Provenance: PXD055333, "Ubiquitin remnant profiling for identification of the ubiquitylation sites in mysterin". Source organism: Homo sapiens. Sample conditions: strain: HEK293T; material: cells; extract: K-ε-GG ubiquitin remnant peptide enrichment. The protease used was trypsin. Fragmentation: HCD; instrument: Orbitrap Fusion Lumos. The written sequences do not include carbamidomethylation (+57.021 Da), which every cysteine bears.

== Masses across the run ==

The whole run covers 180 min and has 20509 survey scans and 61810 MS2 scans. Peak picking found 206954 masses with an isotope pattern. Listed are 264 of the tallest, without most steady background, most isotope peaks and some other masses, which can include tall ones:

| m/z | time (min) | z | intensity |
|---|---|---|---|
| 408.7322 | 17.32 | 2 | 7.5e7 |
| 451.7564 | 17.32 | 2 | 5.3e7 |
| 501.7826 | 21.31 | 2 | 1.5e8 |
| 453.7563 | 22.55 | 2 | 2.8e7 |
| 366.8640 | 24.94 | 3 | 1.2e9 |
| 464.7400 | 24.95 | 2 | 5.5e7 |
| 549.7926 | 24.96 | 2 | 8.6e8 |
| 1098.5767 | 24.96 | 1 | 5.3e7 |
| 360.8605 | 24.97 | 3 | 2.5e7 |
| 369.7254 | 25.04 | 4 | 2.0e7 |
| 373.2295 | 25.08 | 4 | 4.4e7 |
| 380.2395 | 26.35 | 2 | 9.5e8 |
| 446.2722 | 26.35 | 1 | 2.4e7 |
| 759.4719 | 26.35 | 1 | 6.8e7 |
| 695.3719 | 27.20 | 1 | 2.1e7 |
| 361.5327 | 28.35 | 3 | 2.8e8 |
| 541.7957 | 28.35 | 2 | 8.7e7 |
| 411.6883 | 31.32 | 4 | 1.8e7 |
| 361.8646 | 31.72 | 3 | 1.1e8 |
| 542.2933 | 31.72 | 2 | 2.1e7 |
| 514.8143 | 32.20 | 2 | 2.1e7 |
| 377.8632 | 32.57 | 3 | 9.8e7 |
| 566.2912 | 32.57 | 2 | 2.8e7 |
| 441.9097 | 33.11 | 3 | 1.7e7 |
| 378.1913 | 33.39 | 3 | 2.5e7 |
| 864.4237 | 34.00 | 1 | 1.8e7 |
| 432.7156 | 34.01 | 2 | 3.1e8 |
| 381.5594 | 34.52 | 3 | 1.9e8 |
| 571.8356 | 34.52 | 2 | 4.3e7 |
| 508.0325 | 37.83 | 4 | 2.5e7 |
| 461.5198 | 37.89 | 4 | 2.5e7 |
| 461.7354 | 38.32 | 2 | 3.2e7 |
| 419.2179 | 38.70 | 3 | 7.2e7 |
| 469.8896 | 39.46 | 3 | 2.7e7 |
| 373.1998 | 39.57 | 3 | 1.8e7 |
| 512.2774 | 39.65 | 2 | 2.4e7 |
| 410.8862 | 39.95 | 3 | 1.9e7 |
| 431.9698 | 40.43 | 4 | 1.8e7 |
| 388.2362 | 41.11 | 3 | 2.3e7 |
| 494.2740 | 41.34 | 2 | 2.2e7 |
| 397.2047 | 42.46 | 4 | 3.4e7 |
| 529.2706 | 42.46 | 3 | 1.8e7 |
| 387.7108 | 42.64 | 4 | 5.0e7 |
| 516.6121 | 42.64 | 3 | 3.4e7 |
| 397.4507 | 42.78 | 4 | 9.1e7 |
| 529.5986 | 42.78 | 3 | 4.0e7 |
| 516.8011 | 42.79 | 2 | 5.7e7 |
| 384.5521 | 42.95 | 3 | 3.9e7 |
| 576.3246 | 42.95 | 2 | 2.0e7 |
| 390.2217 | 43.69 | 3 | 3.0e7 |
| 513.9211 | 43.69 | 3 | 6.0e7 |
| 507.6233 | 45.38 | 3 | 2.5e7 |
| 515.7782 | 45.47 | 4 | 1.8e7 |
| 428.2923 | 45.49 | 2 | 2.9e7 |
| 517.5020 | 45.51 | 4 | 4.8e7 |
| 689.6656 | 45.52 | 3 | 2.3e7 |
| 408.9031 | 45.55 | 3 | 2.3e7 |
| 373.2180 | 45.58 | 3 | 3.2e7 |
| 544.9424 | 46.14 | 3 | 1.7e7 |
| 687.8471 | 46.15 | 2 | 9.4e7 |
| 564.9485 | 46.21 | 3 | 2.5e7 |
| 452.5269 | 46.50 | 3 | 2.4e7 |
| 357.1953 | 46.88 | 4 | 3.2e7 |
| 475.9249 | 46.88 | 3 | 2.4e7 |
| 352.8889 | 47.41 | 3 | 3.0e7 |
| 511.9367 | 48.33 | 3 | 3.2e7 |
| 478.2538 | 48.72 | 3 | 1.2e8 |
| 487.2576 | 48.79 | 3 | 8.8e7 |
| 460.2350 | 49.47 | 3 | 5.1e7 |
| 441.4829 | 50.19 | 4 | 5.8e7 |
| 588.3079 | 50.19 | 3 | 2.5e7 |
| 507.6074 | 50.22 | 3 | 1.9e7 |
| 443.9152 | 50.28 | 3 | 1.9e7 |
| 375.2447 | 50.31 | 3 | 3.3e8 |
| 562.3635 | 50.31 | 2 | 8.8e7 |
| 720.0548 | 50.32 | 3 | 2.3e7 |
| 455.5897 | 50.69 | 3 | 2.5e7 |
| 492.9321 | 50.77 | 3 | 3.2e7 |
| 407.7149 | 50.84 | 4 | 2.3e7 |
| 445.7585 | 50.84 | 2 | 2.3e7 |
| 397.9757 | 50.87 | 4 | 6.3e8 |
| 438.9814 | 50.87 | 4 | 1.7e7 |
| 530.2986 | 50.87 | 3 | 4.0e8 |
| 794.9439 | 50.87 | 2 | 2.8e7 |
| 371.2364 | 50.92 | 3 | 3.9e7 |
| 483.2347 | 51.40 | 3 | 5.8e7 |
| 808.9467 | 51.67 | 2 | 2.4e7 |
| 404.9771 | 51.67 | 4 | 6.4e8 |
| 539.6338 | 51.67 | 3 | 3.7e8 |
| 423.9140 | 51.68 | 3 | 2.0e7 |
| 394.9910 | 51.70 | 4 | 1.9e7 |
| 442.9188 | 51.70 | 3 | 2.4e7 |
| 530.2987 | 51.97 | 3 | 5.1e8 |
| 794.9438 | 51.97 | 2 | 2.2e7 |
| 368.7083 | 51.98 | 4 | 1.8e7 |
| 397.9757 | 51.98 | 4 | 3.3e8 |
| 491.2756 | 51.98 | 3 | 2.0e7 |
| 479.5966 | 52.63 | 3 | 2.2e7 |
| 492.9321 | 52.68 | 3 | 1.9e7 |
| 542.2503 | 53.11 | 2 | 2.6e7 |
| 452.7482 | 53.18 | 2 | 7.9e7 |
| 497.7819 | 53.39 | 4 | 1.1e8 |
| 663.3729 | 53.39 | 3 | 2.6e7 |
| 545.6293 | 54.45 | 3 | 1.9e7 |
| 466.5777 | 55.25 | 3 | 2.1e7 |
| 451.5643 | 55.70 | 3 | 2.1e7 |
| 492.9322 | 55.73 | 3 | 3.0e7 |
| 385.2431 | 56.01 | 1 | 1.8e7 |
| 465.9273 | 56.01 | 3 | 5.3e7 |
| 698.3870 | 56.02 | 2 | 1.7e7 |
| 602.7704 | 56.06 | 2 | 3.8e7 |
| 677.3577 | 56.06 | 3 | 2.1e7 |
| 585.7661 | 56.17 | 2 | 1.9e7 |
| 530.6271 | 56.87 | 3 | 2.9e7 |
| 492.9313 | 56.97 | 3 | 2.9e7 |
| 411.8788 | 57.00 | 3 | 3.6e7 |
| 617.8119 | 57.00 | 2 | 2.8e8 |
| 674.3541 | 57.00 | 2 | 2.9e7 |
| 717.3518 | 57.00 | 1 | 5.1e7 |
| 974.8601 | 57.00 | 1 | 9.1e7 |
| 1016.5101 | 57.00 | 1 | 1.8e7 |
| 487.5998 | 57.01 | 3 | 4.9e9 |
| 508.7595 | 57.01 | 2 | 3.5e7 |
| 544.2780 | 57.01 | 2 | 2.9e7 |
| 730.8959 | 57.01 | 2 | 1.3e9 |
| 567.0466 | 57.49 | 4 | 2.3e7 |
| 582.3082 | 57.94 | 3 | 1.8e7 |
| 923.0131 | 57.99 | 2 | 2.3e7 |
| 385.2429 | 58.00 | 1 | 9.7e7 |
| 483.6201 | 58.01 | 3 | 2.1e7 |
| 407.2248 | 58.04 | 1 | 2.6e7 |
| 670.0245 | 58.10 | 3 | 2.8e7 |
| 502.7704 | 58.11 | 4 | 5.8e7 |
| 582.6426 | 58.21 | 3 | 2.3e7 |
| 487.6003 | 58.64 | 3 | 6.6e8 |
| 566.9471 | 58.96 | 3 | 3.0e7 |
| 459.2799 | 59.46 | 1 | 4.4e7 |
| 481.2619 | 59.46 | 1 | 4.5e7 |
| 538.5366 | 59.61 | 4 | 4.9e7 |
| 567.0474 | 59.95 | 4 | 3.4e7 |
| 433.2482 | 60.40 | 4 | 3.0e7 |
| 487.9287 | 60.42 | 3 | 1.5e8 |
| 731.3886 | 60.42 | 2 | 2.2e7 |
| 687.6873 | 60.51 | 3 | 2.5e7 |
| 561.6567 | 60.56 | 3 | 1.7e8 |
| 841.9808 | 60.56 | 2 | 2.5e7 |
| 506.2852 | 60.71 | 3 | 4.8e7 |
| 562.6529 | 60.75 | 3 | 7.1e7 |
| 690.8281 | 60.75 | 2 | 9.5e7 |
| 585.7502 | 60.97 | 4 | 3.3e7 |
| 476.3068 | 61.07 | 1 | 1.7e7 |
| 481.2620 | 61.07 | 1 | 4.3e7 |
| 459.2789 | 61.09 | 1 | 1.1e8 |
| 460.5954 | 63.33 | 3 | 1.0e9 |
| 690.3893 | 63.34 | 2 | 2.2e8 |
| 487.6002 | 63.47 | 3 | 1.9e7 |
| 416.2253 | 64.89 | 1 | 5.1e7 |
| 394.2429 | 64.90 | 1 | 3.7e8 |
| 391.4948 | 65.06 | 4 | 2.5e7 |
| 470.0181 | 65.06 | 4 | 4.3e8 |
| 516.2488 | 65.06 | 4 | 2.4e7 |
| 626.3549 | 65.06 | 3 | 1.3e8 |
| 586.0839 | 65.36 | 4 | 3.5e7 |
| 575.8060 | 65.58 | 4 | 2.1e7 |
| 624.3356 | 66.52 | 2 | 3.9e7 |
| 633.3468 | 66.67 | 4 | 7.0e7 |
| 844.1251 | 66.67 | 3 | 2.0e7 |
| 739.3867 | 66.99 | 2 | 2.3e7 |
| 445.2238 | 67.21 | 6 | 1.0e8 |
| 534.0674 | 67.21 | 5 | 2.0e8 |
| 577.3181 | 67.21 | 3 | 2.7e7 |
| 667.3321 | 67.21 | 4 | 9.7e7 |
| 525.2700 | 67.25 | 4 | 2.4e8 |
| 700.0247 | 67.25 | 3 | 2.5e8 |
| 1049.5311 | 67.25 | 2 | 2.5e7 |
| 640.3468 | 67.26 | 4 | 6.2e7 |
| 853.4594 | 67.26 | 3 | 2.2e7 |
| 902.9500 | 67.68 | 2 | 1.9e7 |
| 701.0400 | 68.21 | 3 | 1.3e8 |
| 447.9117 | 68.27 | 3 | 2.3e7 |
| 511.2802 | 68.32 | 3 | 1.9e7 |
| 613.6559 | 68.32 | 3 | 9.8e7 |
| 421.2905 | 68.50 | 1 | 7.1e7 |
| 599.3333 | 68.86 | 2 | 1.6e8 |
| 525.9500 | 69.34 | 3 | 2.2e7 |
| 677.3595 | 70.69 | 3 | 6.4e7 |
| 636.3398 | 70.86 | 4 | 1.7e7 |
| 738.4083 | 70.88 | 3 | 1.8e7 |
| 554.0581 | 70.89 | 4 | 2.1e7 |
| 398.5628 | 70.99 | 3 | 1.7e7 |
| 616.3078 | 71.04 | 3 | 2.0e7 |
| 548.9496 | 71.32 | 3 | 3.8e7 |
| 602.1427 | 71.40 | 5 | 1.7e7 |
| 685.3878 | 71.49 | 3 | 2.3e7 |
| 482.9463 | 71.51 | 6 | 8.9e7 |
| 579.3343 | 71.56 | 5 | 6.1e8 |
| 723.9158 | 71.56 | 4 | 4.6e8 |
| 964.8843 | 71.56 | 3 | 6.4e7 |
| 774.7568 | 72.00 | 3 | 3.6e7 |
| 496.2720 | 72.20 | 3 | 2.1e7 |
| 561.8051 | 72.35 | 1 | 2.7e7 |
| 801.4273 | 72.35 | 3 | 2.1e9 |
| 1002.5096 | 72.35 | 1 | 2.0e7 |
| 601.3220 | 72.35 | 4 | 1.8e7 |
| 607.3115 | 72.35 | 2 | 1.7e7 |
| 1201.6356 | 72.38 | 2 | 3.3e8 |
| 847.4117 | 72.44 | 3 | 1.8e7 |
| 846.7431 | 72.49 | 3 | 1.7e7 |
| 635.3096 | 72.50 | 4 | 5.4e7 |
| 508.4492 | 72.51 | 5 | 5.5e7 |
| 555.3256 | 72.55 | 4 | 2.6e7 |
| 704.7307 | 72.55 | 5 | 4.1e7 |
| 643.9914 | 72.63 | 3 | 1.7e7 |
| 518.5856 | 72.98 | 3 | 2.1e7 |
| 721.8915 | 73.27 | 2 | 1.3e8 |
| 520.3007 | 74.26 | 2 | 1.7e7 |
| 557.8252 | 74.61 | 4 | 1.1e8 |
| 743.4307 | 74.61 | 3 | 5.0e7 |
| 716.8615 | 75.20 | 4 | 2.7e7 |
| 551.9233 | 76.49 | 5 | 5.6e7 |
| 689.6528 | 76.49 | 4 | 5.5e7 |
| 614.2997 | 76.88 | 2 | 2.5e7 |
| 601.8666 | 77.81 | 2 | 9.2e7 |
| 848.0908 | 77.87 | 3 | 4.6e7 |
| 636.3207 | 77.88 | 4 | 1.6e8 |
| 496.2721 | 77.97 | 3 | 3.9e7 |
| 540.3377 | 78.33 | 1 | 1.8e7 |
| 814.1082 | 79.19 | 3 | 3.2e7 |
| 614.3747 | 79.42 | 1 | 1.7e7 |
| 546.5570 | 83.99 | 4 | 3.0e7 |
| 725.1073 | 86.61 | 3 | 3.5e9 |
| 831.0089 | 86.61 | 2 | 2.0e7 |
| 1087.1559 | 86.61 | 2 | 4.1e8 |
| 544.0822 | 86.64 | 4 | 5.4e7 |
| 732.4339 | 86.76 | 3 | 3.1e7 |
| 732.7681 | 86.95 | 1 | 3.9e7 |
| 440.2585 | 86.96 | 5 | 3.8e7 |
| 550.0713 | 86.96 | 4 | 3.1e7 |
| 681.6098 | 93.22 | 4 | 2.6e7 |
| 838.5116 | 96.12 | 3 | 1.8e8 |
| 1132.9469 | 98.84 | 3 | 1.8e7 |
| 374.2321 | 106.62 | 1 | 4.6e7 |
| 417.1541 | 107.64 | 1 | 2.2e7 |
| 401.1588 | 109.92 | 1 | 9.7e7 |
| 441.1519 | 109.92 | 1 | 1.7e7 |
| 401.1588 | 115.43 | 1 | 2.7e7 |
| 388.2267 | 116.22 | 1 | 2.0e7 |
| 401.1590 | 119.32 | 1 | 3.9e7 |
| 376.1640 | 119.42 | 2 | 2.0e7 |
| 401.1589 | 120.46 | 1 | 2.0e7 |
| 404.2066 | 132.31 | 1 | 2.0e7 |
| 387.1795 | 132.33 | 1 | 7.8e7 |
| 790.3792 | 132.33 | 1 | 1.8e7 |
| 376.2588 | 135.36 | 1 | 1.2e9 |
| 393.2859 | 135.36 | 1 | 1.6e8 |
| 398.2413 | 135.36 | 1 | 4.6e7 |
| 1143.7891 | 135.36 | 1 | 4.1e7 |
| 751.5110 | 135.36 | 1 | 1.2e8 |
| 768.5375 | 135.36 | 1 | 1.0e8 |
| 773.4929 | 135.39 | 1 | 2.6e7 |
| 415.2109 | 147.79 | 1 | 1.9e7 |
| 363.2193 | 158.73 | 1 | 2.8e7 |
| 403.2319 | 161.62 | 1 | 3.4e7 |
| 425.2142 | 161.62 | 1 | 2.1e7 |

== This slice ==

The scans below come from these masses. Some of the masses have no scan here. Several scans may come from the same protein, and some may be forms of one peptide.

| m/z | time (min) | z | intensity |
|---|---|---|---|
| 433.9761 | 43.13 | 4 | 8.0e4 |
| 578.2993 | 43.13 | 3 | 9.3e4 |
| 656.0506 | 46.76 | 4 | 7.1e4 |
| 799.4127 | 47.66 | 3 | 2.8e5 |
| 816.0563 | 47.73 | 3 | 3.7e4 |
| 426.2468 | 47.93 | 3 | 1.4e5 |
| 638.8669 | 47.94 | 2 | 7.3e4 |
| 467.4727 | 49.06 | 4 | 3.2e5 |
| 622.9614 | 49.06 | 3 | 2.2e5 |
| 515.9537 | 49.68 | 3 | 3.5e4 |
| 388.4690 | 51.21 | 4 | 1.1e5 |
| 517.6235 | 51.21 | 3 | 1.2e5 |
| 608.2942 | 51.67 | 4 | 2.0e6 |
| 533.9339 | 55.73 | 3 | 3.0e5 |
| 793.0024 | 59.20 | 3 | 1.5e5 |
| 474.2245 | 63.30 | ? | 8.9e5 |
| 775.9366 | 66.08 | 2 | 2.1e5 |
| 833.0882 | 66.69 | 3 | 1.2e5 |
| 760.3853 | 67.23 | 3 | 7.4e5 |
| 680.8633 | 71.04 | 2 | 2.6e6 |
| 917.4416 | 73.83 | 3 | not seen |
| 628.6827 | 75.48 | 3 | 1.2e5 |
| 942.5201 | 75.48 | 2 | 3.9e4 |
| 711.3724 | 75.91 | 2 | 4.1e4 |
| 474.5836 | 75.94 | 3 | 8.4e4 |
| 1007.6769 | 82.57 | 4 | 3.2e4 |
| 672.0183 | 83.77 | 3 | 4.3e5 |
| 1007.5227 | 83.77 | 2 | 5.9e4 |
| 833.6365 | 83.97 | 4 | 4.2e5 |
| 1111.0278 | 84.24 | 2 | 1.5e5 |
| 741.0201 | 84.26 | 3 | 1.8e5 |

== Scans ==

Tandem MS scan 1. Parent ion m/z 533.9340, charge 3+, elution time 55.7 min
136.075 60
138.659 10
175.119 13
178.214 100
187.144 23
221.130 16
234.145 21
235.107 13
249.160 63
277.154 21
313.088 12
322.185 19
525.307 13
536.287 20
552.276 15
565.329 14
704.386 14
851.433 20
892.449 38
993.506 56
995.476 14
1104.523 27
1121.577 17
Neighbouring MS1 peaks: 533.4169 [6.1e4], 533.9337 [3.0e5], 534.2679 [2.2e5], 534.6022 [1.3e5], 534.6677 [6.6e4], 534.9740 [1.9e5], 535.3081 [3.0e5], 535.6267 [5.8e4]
Matched peaks:
- y2, 234.145
- y5, 704.386
- y7, 892.449
- y8, 993.506
- y9, 1121.577
- b2, 277.154
- y9-NH3, 1104.523
- y9-H2O++, 552.276
- a2, 249.160
- internal YA, 235.107
- Imm-Y, 136.075
Peptide candidates:
1. LYAMQTGMK(+114.04)IDSK (confident, 98%)
Protein: Vacuolar protein sorting-associated protein VTA1 homolog (VTA1, Q9NP79)

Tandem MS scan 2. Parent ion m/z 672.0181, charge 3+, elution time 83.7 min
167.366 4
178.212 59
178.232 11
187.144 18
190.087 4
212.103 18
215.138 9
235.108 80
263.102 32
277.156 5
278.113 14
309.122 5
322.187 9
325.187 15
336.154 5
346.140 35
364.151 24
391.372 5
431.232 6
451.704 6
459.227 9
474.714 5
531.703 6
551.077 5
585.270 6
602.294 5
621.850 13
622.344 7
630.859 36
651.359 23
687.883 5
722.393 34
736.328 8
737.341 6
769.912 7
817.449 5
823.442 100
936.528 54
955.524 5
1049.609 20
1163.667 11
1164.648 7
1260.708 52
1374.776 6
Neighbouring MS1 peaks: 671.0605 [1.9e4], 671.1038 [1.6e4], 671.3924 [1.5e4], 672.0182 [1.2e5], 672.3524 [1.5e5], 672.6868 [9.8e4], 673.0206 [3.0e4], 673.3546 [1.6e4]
Matched peaks:
- y2, 322.187
- y4, 651.359
- y5, 722.393
- y6, 823.442
- y7, 936.528
- y8, 1049.609
- y9, 1163.667
- y10, 1260.708
- y10++, 630.859
- y11++, 687.883
- b2, 263.102
- b3, 364.151
- y10-H2O++, 621.850
- y10-NH3++, 622.344
- y13-NH3++, 817.449
- b3-H2O, 346.140
- b4-H2O, 459.227
- b6-H2O, 736.328
- a2, 235.108
- a3, 336.154
- internal TI-CO, 187.144
- internal NP, 212.103
- internal TI, 215.138
- internal IY, 277.156
- internal YN, 278.113
- internal PNL, 325.187
Peptide candidates:
1. DFTIYNPNLLTASK(+114.04)FR (confident, 99%)
Protein: Vang-like protein 1 (VANGL1, Q8TAA9)

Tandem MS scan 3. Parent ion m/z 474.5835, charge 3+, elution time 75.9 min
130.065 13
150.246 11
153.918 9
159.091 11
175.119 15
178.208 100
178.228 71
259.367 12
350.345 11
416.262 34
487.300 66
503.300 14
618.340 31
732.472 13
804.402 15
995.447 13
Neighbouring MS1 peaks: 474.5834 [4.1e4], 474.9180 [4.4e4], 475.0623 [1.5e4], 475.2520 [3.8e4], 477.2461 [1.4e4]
Matched peaks:
- y1, 175.119
- y3, 416.262
- y4, 487.300
- y5, 618.340
- b3, 503.300
- b5, 804.402
- Imm-W, 159.091
Peptide candidates:
1. LK(+114.04)FWDMAQLR (confident, 99%)
Protein: WD repeat-containing protein 55 (WDR55, Q9H6Y2)

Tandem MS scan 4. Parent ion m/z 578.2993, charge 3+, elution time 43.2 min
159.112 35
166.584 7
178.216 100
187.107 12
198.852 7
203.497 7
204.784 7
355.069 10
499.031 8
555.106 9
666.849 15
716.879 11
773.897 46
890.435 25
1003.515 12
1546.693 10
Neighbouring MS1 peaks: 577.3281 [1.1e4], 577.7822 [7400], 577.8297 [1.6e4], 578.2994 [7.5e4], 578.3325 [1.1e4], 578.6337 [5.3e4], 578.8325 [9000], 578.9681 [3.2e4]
Matched peaks:
- y8, 890.435
- y9, 1003.515
- y11++, 666.849
- y13++, 773.897
- b2, 187.107
- a2, 159.112
Peptide candidates:
1. SVDVSK(+114.04)LGASEKNER (fairly confident, 90%)
Protein: DnaJ homolog subfamily C member 1 (DNAJC1, Q96KC8)

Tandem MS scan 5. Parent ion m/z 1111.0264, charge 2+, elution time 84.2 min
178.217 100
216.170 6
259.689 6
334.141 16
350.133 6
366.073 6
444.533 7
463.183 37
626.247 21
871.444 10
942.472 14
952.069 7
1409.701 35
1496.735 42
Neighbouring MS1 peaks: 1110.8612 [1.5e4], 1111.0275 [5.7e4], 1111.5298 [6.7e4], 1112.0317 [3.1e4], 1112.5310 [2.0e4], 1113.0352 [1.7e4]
Matched peaks:
- y6, 871.444
- y7, 942.472
- y11, 1409.701
- y12, 1496.735
- b3, 334.141
- b4, 463.183
- b5, 626.247
- internal GYE, 350.133
Peptide candidates:
1. (+42.01)-AGYEYVSPEQLAGFDK(+114.04)YK (fairly confident, 85%)
Protein: Ethanolaminephosphotransferase 1 (SELENOI, Q9C0D9)

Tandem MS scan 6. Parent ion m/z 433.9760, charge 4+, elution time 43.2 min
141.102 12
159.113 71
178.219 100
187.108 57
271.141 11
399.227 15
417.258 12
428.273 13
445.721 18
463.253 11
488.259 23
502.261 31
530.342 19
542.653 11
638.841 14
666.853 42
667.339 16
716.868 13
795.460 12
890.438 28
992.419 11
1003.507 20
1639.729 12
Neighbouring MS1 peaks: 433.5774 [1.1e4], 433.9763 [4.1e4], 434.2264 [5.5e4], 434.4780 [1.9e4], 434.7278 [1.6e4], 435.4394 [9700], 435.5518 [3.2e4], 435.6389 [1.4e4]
The same neutral mass as scan 4, at another charge and at about the same time. Recurring here: that scan's b2, y8, y9 and y11++.
Matched peaks:
- y8, 890.438
- y8++, 445.721
- y9, 1003.507
- y9++, 502.261
- y11++, 666.853
- b2, 187.108
- a2, 159.113
Peptide candidates:
1. SVDVSK(+114.04)LGASEKNER (fairly confident, 90%)
Protein: DnaJ homolog subfamily C member 1 (DNAJC1, Q96KC8)

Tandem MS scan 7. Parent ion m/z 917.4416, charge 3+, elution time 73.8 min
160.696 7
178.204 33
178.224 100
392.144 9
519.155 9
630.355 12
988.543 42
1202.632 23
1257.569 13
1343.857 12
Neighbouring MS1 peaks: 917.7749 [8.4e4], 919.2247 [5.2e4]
Matched peaks:
- y5, 630.355
- y9, 988.543
- y11, 1202.632
Peptide candidates:
1. YCK(+114.04)YAGSALQYEDVSTAVQNLQK (tentative, 60%)
Protein: Vacuolar protein sorting-associated protein VTA1 homolog (VTA1, Q9NP79), if the peptide is right

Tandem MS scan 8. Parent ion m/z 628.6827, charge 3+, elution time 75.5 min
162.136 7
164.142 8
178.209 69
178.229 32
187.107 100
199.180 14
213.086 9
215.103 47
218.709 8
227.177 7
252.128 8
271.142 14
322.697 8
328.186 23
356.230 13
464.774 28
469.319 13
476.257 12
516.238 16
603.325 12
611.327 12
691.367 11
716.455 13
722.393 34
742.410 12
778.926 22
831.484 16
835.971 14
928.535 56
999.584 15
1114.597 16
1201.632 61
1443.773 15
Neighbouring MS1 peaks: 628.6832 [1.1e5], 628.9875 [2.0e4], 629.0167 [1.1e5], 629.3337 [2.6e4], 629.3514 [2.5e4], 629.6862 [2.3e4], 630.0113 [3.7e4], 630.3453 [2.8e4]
Matched peaks:
- y6, 716.455
- y7, 831.484
- y8, 928.535
- y8++, 464.774
- y9, 999.584
- y10, 1114.597
- y11, 1201.632
- y12, 1443.773
- y12++, 722.393
- y13++, 778.926
- b2, 215.103
- b3, 328.186
- a2, 187.107
- internal II-CO, 199.180
- internal PD, 213.086
- internal II, 227.177
- internal IK(+114.04), 356.230
- internal K(+114.04)SDA, 516.238
Peptide candidates:
1. DVIIK(+114.04)SDAPDTLLLEK (confident, 99%)
Protein: Geranylgeranyl transferase type-2 subunit beta (RABGGTB, P53611)

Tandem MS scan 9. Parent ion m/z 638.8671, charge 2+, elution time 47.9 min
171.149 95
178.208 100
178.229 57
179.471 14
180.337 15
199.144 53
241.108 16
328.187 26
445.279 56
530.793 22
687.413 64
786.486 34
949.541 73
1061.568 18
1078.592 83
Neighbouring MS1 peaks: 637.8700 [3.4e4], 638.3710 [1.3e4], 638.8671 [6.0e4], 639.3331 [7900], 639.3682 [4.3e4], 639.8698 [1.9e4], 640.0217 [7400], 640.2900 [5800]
Matched peaks:
- y4, 445.279
- y5, 687.413
- y6, 786.486
- y7, 949.541
- y8, 1078.592
- b2, 199.144
- b3, 328.187
- y8-NH3, 1061.568
- y8-H2O++, 530.793
- a2, 171.149
Peptide candidates:
1. VVEYVK(+114.04)GLQK (confident, 99%)
Protein: Geranylgeranyl transferase type-2 subunit beta (RABGGTB, P53611)

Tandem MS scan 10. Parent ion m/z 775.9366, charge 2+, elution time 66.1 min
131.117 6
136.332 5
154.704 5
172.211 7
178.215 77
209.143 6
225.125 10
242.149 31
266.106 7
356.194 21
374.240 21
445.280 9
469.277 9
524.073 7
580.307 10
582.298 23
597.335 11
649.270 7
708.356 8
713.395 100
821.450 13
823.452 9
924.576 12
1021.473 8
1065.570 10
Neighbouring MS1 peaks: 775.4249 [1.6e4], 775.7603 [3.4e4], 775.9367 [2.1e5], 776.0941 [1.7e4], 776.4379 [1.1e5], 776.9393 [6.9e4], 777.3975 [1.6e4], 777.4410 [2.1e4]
Matched peaks:
- y2, 374.240
- y3, 445.280
- y6, 713.395
- b2, 242.149
- b3, 356.194
- b4, 469.277
- b5, 597.335
- y9-NH3, 1065.570
- b2-NH3, 225.125
- b5-NH3, 580.307
- b7-NH3, 821.450
- internal PGNAK(+114.04), 582.298
Peptide candidates:
1. LQNLQLQPGNAK(+114.04)L (confident, 99%)
Protein: Sterol carrier protein 2 (SCP2, P22307)

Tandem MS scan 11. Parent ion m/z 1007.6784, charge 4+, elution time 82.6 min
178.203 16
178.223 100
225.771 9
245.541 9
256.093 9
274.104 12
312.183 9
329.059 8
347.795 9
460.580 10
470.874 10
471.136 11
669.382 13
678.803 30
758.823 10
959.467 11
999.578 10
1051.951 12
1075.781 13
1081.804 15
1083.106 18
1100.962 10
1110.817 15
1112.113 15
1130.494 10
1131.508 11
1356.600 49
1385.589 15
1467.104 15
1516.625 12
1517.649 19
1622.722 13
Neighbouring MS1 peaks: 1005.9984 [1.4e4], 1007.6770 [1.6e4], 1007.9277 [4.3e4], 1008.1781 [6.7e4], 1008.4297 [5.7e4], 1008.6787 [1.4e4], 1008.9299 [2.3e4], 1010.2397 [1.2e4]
Matched peaks:
- y2, 312.183
- y5, 669.382
- y9, 1130.494
- y11, 1356.600
- y11++, 678.803
- y12, 1516.625
- y12++, 758.823
- y18++, 1051.951
- y26+++, 1081.804
- y27+++, 1110.817
- b3, 274.104
- b3-H2O, 256.093
Peptide candidates:
1. DGTFNYSPDVYCTK(+114.04)YDEATGLCPEGDECPFLHR (fairly confident, 90%)
Protein: RING finger protein unkempt homolog (UNK, Q9C0B0)

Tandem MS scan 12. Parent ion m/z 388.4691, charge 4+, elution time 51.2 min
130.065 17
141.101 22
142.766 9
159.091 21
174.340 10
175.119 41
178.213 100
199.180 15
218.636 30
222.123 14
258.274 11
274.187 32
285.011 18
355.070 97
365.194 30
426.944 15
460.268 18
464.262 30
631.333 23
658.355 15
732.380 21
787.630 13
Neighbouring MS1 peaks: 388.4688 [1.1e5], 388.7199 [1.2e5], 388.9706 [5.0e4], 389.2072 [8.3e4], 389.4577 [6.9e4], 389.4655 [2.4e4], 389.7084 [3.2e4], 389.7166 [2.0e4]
Matched peaks:
- y1, 175.119
- y2, 274.187
- y3, 460.268
- y5, 631.333
- y6, 732.380
- b4, 365.194
- b5, 464.262
- y3-NH3++, 222.123
- Imm-W, 159.091
Peptide candidates:
1. GVHAVLK(+114.04)TGNWVR (confident, 99%)
Protein: E3 ubiquitin-protein ligase UBR5 (UBR5, O95071)

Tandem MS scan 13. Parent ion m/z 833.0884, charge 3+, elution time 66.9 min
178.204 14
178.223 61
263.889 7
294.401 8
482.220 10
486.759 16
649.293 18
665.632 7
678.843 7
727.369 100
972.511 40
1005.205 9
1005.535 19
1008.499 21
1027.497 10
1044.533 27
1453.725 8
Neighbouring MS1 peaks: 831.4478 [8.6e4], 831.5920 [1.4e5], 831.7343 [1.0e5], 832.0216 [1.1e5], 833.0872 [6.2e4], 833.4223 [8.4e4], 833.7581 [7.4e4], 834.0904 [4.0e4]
Matched peaks:
- y6, 649.293
- y9, 972.511
- y9++, 486.759
- y13++, 678.843
- y14, 1453.725
- y14++, 727.369
- b9, 1044.533
Peptide candidates:
1. GSEK(+114.04)SVTIQPPTGEPLLGNDSTR (tentative, 60%)
Protein: Vang-like protein 1 (VANGL1, Q8TAA9), if the peptide is right

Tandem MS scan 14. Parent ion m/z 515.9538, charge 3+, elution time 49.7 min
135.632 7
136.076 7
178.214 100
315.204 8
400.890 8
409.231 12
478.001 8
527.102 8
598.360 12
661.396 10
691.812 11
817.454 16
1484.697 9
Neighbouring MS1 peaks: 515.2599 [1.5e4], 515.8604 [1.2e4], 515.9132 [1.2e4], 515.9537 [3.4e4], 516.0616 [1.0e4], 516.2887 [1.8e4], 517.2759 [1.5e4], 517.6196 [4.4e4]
Matched peaks:
- y3, 315.204
- y6, 817.454
- y6++, 409.231
- b5, 598.360
- Imm-Y, 136.076
Peptide candidates:
1. KINELMPK(+114.04)YAPK (fairly confident, 90%)
Protein: Mesencephalic astrocyte-derived neurotrophic factor (MANF, P55145)

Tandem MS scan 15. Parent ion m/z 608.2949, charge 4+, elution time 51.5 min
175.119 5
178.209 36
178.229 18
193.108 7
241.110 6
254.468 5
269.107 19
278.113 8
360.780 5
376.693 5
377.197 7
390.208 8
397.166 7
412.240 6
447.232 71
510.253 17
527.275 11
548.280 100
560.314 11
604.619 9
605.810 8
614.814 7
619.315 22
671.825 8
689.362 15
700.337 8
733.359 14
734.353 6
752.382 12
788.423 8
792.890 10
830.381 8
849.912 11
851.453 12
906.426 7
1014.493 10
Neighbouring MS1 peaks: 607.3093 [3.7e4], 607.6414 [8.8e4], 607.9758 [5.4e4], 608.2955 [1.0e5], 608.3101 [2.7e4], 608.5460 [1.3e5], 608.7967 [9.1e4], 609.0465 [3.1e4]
Matched peaks:
- y1, 175.119
- y3, 390.208
- y4, 447.232
- y5, 548.280
- y6, 619.315
- y7, 733.359
- b2, 269.107
- b4, 397.166
- b5, 510.253
- b6, 752.382
- b6++, 376.693
- b7, 851.453
- b11++, 671.825
- b12++, 700.337
- b16++, 906.426
- b16+++, 604.619
- y8-NH3, 830.381
- b10-NH3++, 605.810
- a2, 241.110
- internal YN, 278.113
Peptide candidates:
1. HMAGLK(+114.04)VYNVDGPSNNATGQSR (confident, 99%)
Protein: Vang-like protein 1 (VANGL1, Q8TAA9)

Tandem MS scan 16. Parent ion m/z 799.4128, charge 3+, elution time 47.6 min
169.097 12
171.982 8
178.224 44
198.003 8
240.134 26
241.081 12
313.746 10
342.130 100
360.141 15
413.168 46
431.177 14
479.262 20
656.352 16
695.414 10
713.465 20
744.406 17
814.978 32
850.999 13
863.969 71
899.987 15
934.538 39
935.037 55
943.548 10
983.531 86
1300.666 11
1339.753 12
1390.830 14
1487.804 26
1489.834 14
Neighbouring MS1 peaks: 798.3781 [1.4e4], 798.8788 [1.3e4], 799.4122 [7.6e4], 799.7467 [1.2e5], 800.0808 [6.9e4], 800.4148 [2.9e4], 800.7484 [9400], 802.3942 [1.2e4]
Matched peaks: no assignments
Peptide candidates: unassigned

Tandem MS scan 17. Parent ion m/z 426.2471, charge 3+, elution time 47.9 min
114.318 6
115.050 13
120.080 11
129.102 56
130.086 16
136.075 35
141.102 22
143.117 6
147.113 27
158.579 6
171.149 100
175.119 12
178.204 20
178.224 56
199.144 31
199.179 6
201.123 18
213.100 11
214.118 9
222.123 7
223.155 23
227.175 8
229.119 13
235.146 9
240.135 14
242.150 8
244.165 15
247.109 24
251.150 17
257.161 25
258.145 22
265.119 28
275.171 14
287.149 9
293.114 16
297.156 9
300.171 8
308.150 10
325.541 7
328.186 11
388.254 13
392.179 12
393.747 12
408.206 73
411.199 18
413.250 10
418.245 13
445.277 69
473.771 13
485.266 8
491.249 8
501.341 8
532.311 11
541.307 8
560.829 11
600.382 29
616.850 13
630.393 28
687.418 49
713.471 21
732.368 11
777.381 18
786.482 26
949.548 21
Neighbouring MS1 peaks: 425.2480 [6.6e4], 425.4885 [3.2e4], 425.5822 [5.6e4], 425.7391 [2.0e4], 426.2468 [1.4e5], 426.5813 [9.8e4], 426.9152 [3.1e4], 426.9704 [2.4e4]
Same neutral mass as scan 9, at another charge and at about the same time. Recurring here: that scan's b2, b3, y4, y5, y6 and y7.
Matched peaks:
- y1, 147.113
- y2, 275.171
- y3, 388.254
- y4, 445.277
- y5, 687.418
- y6, 786.482
- y6++, 393.747
- y7, 949.548
- b2, 199.144
- b3, 328.186
- b4, 491.249
- y1-H2O, 129.102
- y1-NH3, 130.086
- y2-H2O, 257.161
- y2-NH3, 258.145
- a2, 171.149
- internal VEY, 392.179
- internal K(+114.04)GL, 413.250
- internal K(+114.04)GLQ, 541.307
- Imm-Y, 136.075
Peptide candidates:
1. VVEYVK(+114.04)GLQK (confident, 99%)
Protein: Geranylgeranyl transferase type-2 subunit beta (RABGGTB, P53611)

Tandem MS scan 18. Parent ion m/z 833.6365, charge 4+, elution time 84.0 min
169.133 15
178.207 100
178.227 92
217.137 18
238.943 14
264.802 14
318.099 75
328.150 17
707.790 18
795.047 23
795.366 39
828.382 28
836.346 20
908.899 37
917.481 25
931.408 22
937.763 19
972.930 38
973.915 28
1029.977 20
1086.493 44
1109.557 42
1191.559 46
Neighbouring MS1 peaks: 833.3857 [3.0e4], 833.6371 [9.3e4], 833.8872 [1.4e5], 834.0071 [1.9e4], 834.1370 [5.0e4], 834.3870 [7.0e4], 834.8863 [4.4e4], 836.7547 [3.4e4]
Matched peaks: no assignments
Peptide candidates: no peptide assigned

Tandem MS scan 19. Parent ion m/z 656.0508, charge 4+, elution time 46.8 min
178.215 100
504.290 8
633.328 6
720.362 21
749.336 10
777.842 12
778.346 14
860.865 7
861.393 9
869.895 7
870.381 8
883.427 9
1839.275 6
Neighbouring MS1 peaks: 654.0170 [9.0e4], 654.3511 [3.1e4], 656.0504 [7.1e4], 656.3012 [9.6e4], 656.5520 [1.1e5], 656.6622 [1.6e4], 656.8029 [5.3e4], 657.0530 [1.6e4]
Matched peaks:
- y3, 504.290
- y4, 633.328
- y5, 720.362
- y6, 883.427
- b14++, 749.336
- b15++, 777.842
- b17++, 869.895
- b17-H2O++, 860.865
- b15++ isotope, 778.346
Peptide candidates:
1. HGESGSMAVFHQTQGPSYSESK(+114.04)R (fairly confident, 90%)
Protein: Poliovirus receptor (PVR, P15151)

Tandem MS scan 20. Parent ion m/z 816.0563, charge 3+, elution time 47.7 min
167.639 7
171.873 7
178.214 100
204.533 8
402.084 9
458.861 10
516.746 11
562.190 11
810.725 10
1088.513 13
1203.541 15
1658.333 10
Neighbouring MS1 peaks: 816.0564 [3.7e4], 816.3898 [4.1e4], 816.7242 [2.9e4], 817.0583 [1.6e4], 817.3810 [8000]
Matched peaks:
- y11, 1088.513
- y12, 1203.541
Peptide candidates:
1. HM(+15.99)AGLK(+114.04)VYNVDGPSNNATGQSR (tentative, 60%)
Protein: Vang-like protein 1 (VANGL1, Q8TAA9), if the peptide is right

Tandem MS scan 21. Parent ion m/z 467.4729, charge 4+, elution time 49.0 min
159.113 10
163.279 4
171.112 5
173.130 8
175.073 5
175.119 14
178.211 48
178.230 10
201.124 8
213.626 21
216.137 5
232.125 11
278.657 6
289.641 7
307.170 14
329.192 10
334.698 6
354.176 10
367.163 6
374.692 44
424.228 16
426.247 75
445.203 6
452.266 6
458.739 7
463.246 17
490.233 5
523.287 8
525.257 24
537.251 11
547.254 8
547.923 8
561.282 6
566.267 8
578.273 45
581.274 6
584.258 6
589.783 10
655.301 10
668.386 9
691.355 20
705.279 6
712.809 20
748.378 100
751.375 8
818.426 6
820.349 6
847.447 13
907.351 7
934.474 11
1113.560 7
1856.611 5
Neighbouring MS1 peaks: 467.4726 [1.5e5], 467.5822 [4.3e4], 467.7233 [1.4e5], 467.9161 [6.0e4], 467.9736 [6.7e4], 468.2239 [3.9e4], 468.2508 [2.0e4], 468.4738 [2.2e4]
Matched peaks:
- y1, 175.119
- y3, 463.246
- y3++, 232.125
- y4, 578.273
- y4++, 289.641
- y5, 691.355
- y6, 748.378
- y6++, 374.692
- y7, 847.447
- y7++, 424.228
- y8, 934.474
- y9++, 525.257
- y10++, 589.783
- y11++, 655.301
- y12++, 712.809
- b2, 201.124
- y8-H2O++, 458.739
- a2, 173.130
- internal GL, 171.112
- internal SK(+114.04)D, 445.203
Peptide candidates:
1. ISK(+114.04)DMEDSVGLDCKR (confident, 99%)
Protein: Vang-like protein 1 (VANGL1, Q8TAA9)

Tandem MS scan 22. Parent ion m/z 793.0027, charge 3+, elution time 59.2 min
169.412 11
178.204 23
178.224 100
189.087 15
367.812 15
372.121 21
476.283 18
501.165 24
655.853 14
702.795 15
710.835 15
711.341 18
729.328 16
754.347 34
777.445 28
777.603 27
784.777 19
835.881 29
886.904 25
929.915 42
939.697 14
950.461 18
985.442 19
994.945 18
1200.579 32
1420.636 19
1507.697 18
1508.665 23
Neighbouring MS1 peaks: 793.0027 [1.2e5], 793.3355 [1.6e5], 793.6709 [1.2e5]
Matched peaks:
- y3, 476.283
- y7, 950.461
- y9, 1200.579
- y11, 1420.636
- y11++, 710.835
- y12, 1507.697
- y12++, 754.347
- y13++, 835.881
- y15++, 929.915
- y16-H2O++, 985.442
- b3-H2O, 372.121
- b4-H2O, 501.165
- internal ST, 189.087
- y11++ isotope, 711.341
Peptide candidates:
1. (+42.01)-MDTESTYSGYSYYSSHSK(+114.04)K (fairly confident, 85%)
Protein: Vang-like protein 1 (VANGL1, Q8TAA9)

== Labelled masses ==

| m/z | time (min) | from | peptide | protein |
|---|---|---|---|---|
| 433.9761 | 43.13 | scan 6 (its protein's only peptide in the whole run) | SVDVSK(+114.04)LGASEKNER | DNAJC1 (rests on one peptide) |
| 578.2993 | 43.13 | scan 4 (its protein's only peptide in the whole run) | SVDVSK(+114.04)LGASEKNER | DNAJC1 (rests on one peptide) |
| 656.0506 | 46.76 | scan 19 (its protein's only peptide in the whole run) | HGESGSMAVFHQTQGPSYSESK(+114.04)R | PVR (rests on one peptide) |
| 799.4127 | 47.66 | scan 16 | unknown | - |
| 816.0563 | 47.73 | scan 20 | HM(+15.99)AGLK(+114.04)VYNVDGPSNNATGQSR (uncertain) | VANGL1, if the peptide is right |
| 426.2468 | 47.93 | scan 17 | VVEYVK(+114.04)GLQK | RABGGTB |
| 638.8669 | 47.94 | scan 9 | VVEYVK(+114.04)GLQK | RABGGTB |
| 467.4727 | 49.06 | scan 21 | ISK(+114.04)DMEDSVGLDCKR | VANGL1 |
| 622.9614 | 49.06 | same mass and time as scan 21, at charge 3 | ISK(+114.04)DMEDSVGLDCKR | VANGL1 |
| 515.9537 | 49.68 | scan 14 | KINELMPK(+114.04)YAPK | MANF |
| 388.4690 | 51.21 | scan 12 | GVHAVLK(+114.04)TGNWVR | UBR5 |
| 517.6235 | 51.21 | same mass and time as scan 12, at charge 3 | GVHAVLK(+114.04)TGNWVR | UBR5 |
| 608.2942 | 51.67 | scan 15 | HMAGLK(+114.04)VYNVDGPSNNATGQSR | VANGL1 |
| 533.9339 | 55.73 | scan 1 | LYAMQTGMK(+114.04)IDSK | VTA1 |
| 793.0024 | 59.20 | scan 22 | (+42.01)-MDTESTYSGYSYYSSHSK(+114.04)K | VANGL1 |
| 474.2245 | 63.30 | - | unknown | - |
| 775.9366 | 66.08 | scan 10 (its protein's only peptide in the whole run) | LQNLQLQPGNAK(+114.04)L | SCP2 (rests on one peptide) |
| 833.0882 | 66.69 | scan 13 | GSEK(+114.04)SVTIQPPTGEPLLGNDSTR (uncertain) | VANGL1, if the peptide is right |
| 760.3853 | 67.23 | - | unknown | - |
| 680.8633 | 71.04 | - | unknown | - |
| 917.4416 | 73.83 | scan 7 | YCK(+114.04)YAGSALQYEDVSTAVQNLQK (uncertain) | VTA1, if the peptide is right |
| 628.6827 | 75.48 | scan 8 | DVIIK(+114.04)SDAPDTLLLEK | RABGGTB |
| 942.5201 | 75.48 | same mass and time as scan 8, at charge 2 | DVIIK(+114.04)SDAPDTLLLEK | RABGGTB |
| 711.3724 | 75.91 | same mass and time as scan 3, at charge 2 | LK(+114.04)FWDMAQLR | WDR55 |
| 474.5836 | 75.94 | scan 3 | LK(+114.04)FWDMAQLR | WDR55 |
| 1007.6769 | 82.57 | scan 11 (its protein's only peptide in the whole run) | DGTFNYSPDVYCTK(+114.04)YDEATGLCPEGDECPFLHR | UNK (rests on one peptide) |
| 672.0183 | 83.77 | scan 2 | DFTIYNPNLLTASK(+114.04)FR | VANGL1 |
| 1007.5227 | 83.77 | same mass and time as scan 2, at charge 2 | DFTIYNPNLLTASK(+114.04)FR | VANGL1 |
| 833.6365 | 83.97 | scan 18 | unknown | - |
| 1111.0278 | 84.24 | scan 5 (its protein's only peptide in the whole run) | (+42.01)-AGYEYVSPEQLAGFDK(+114.04)YK | SELENOI (rests on one peptide) |
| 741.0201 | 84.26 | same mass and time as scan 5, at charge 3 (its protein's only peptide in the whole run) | (+42.01)-AGYEYVSPEQLAGFDK(+114.04)YK | SELENOI (rests on one peptide) |

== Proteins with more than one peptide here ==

- Scans 2, 15, 21 and 22: 4 peptides of Vang-like protein 1 (VANGL1, Q8TAA9). These scans cover residues 1-19, 95-109, 286-301 and 305-326 of its 524 residues. Scans 13 and 20 may belong here too.
- Scans 8, 9 and 17: 2 peptides of Geranylgeranyl transferase type-2 subunit beta (RABGGTB, P53611). These scans cover residues 7-22 and 119-128 of its 331 residues.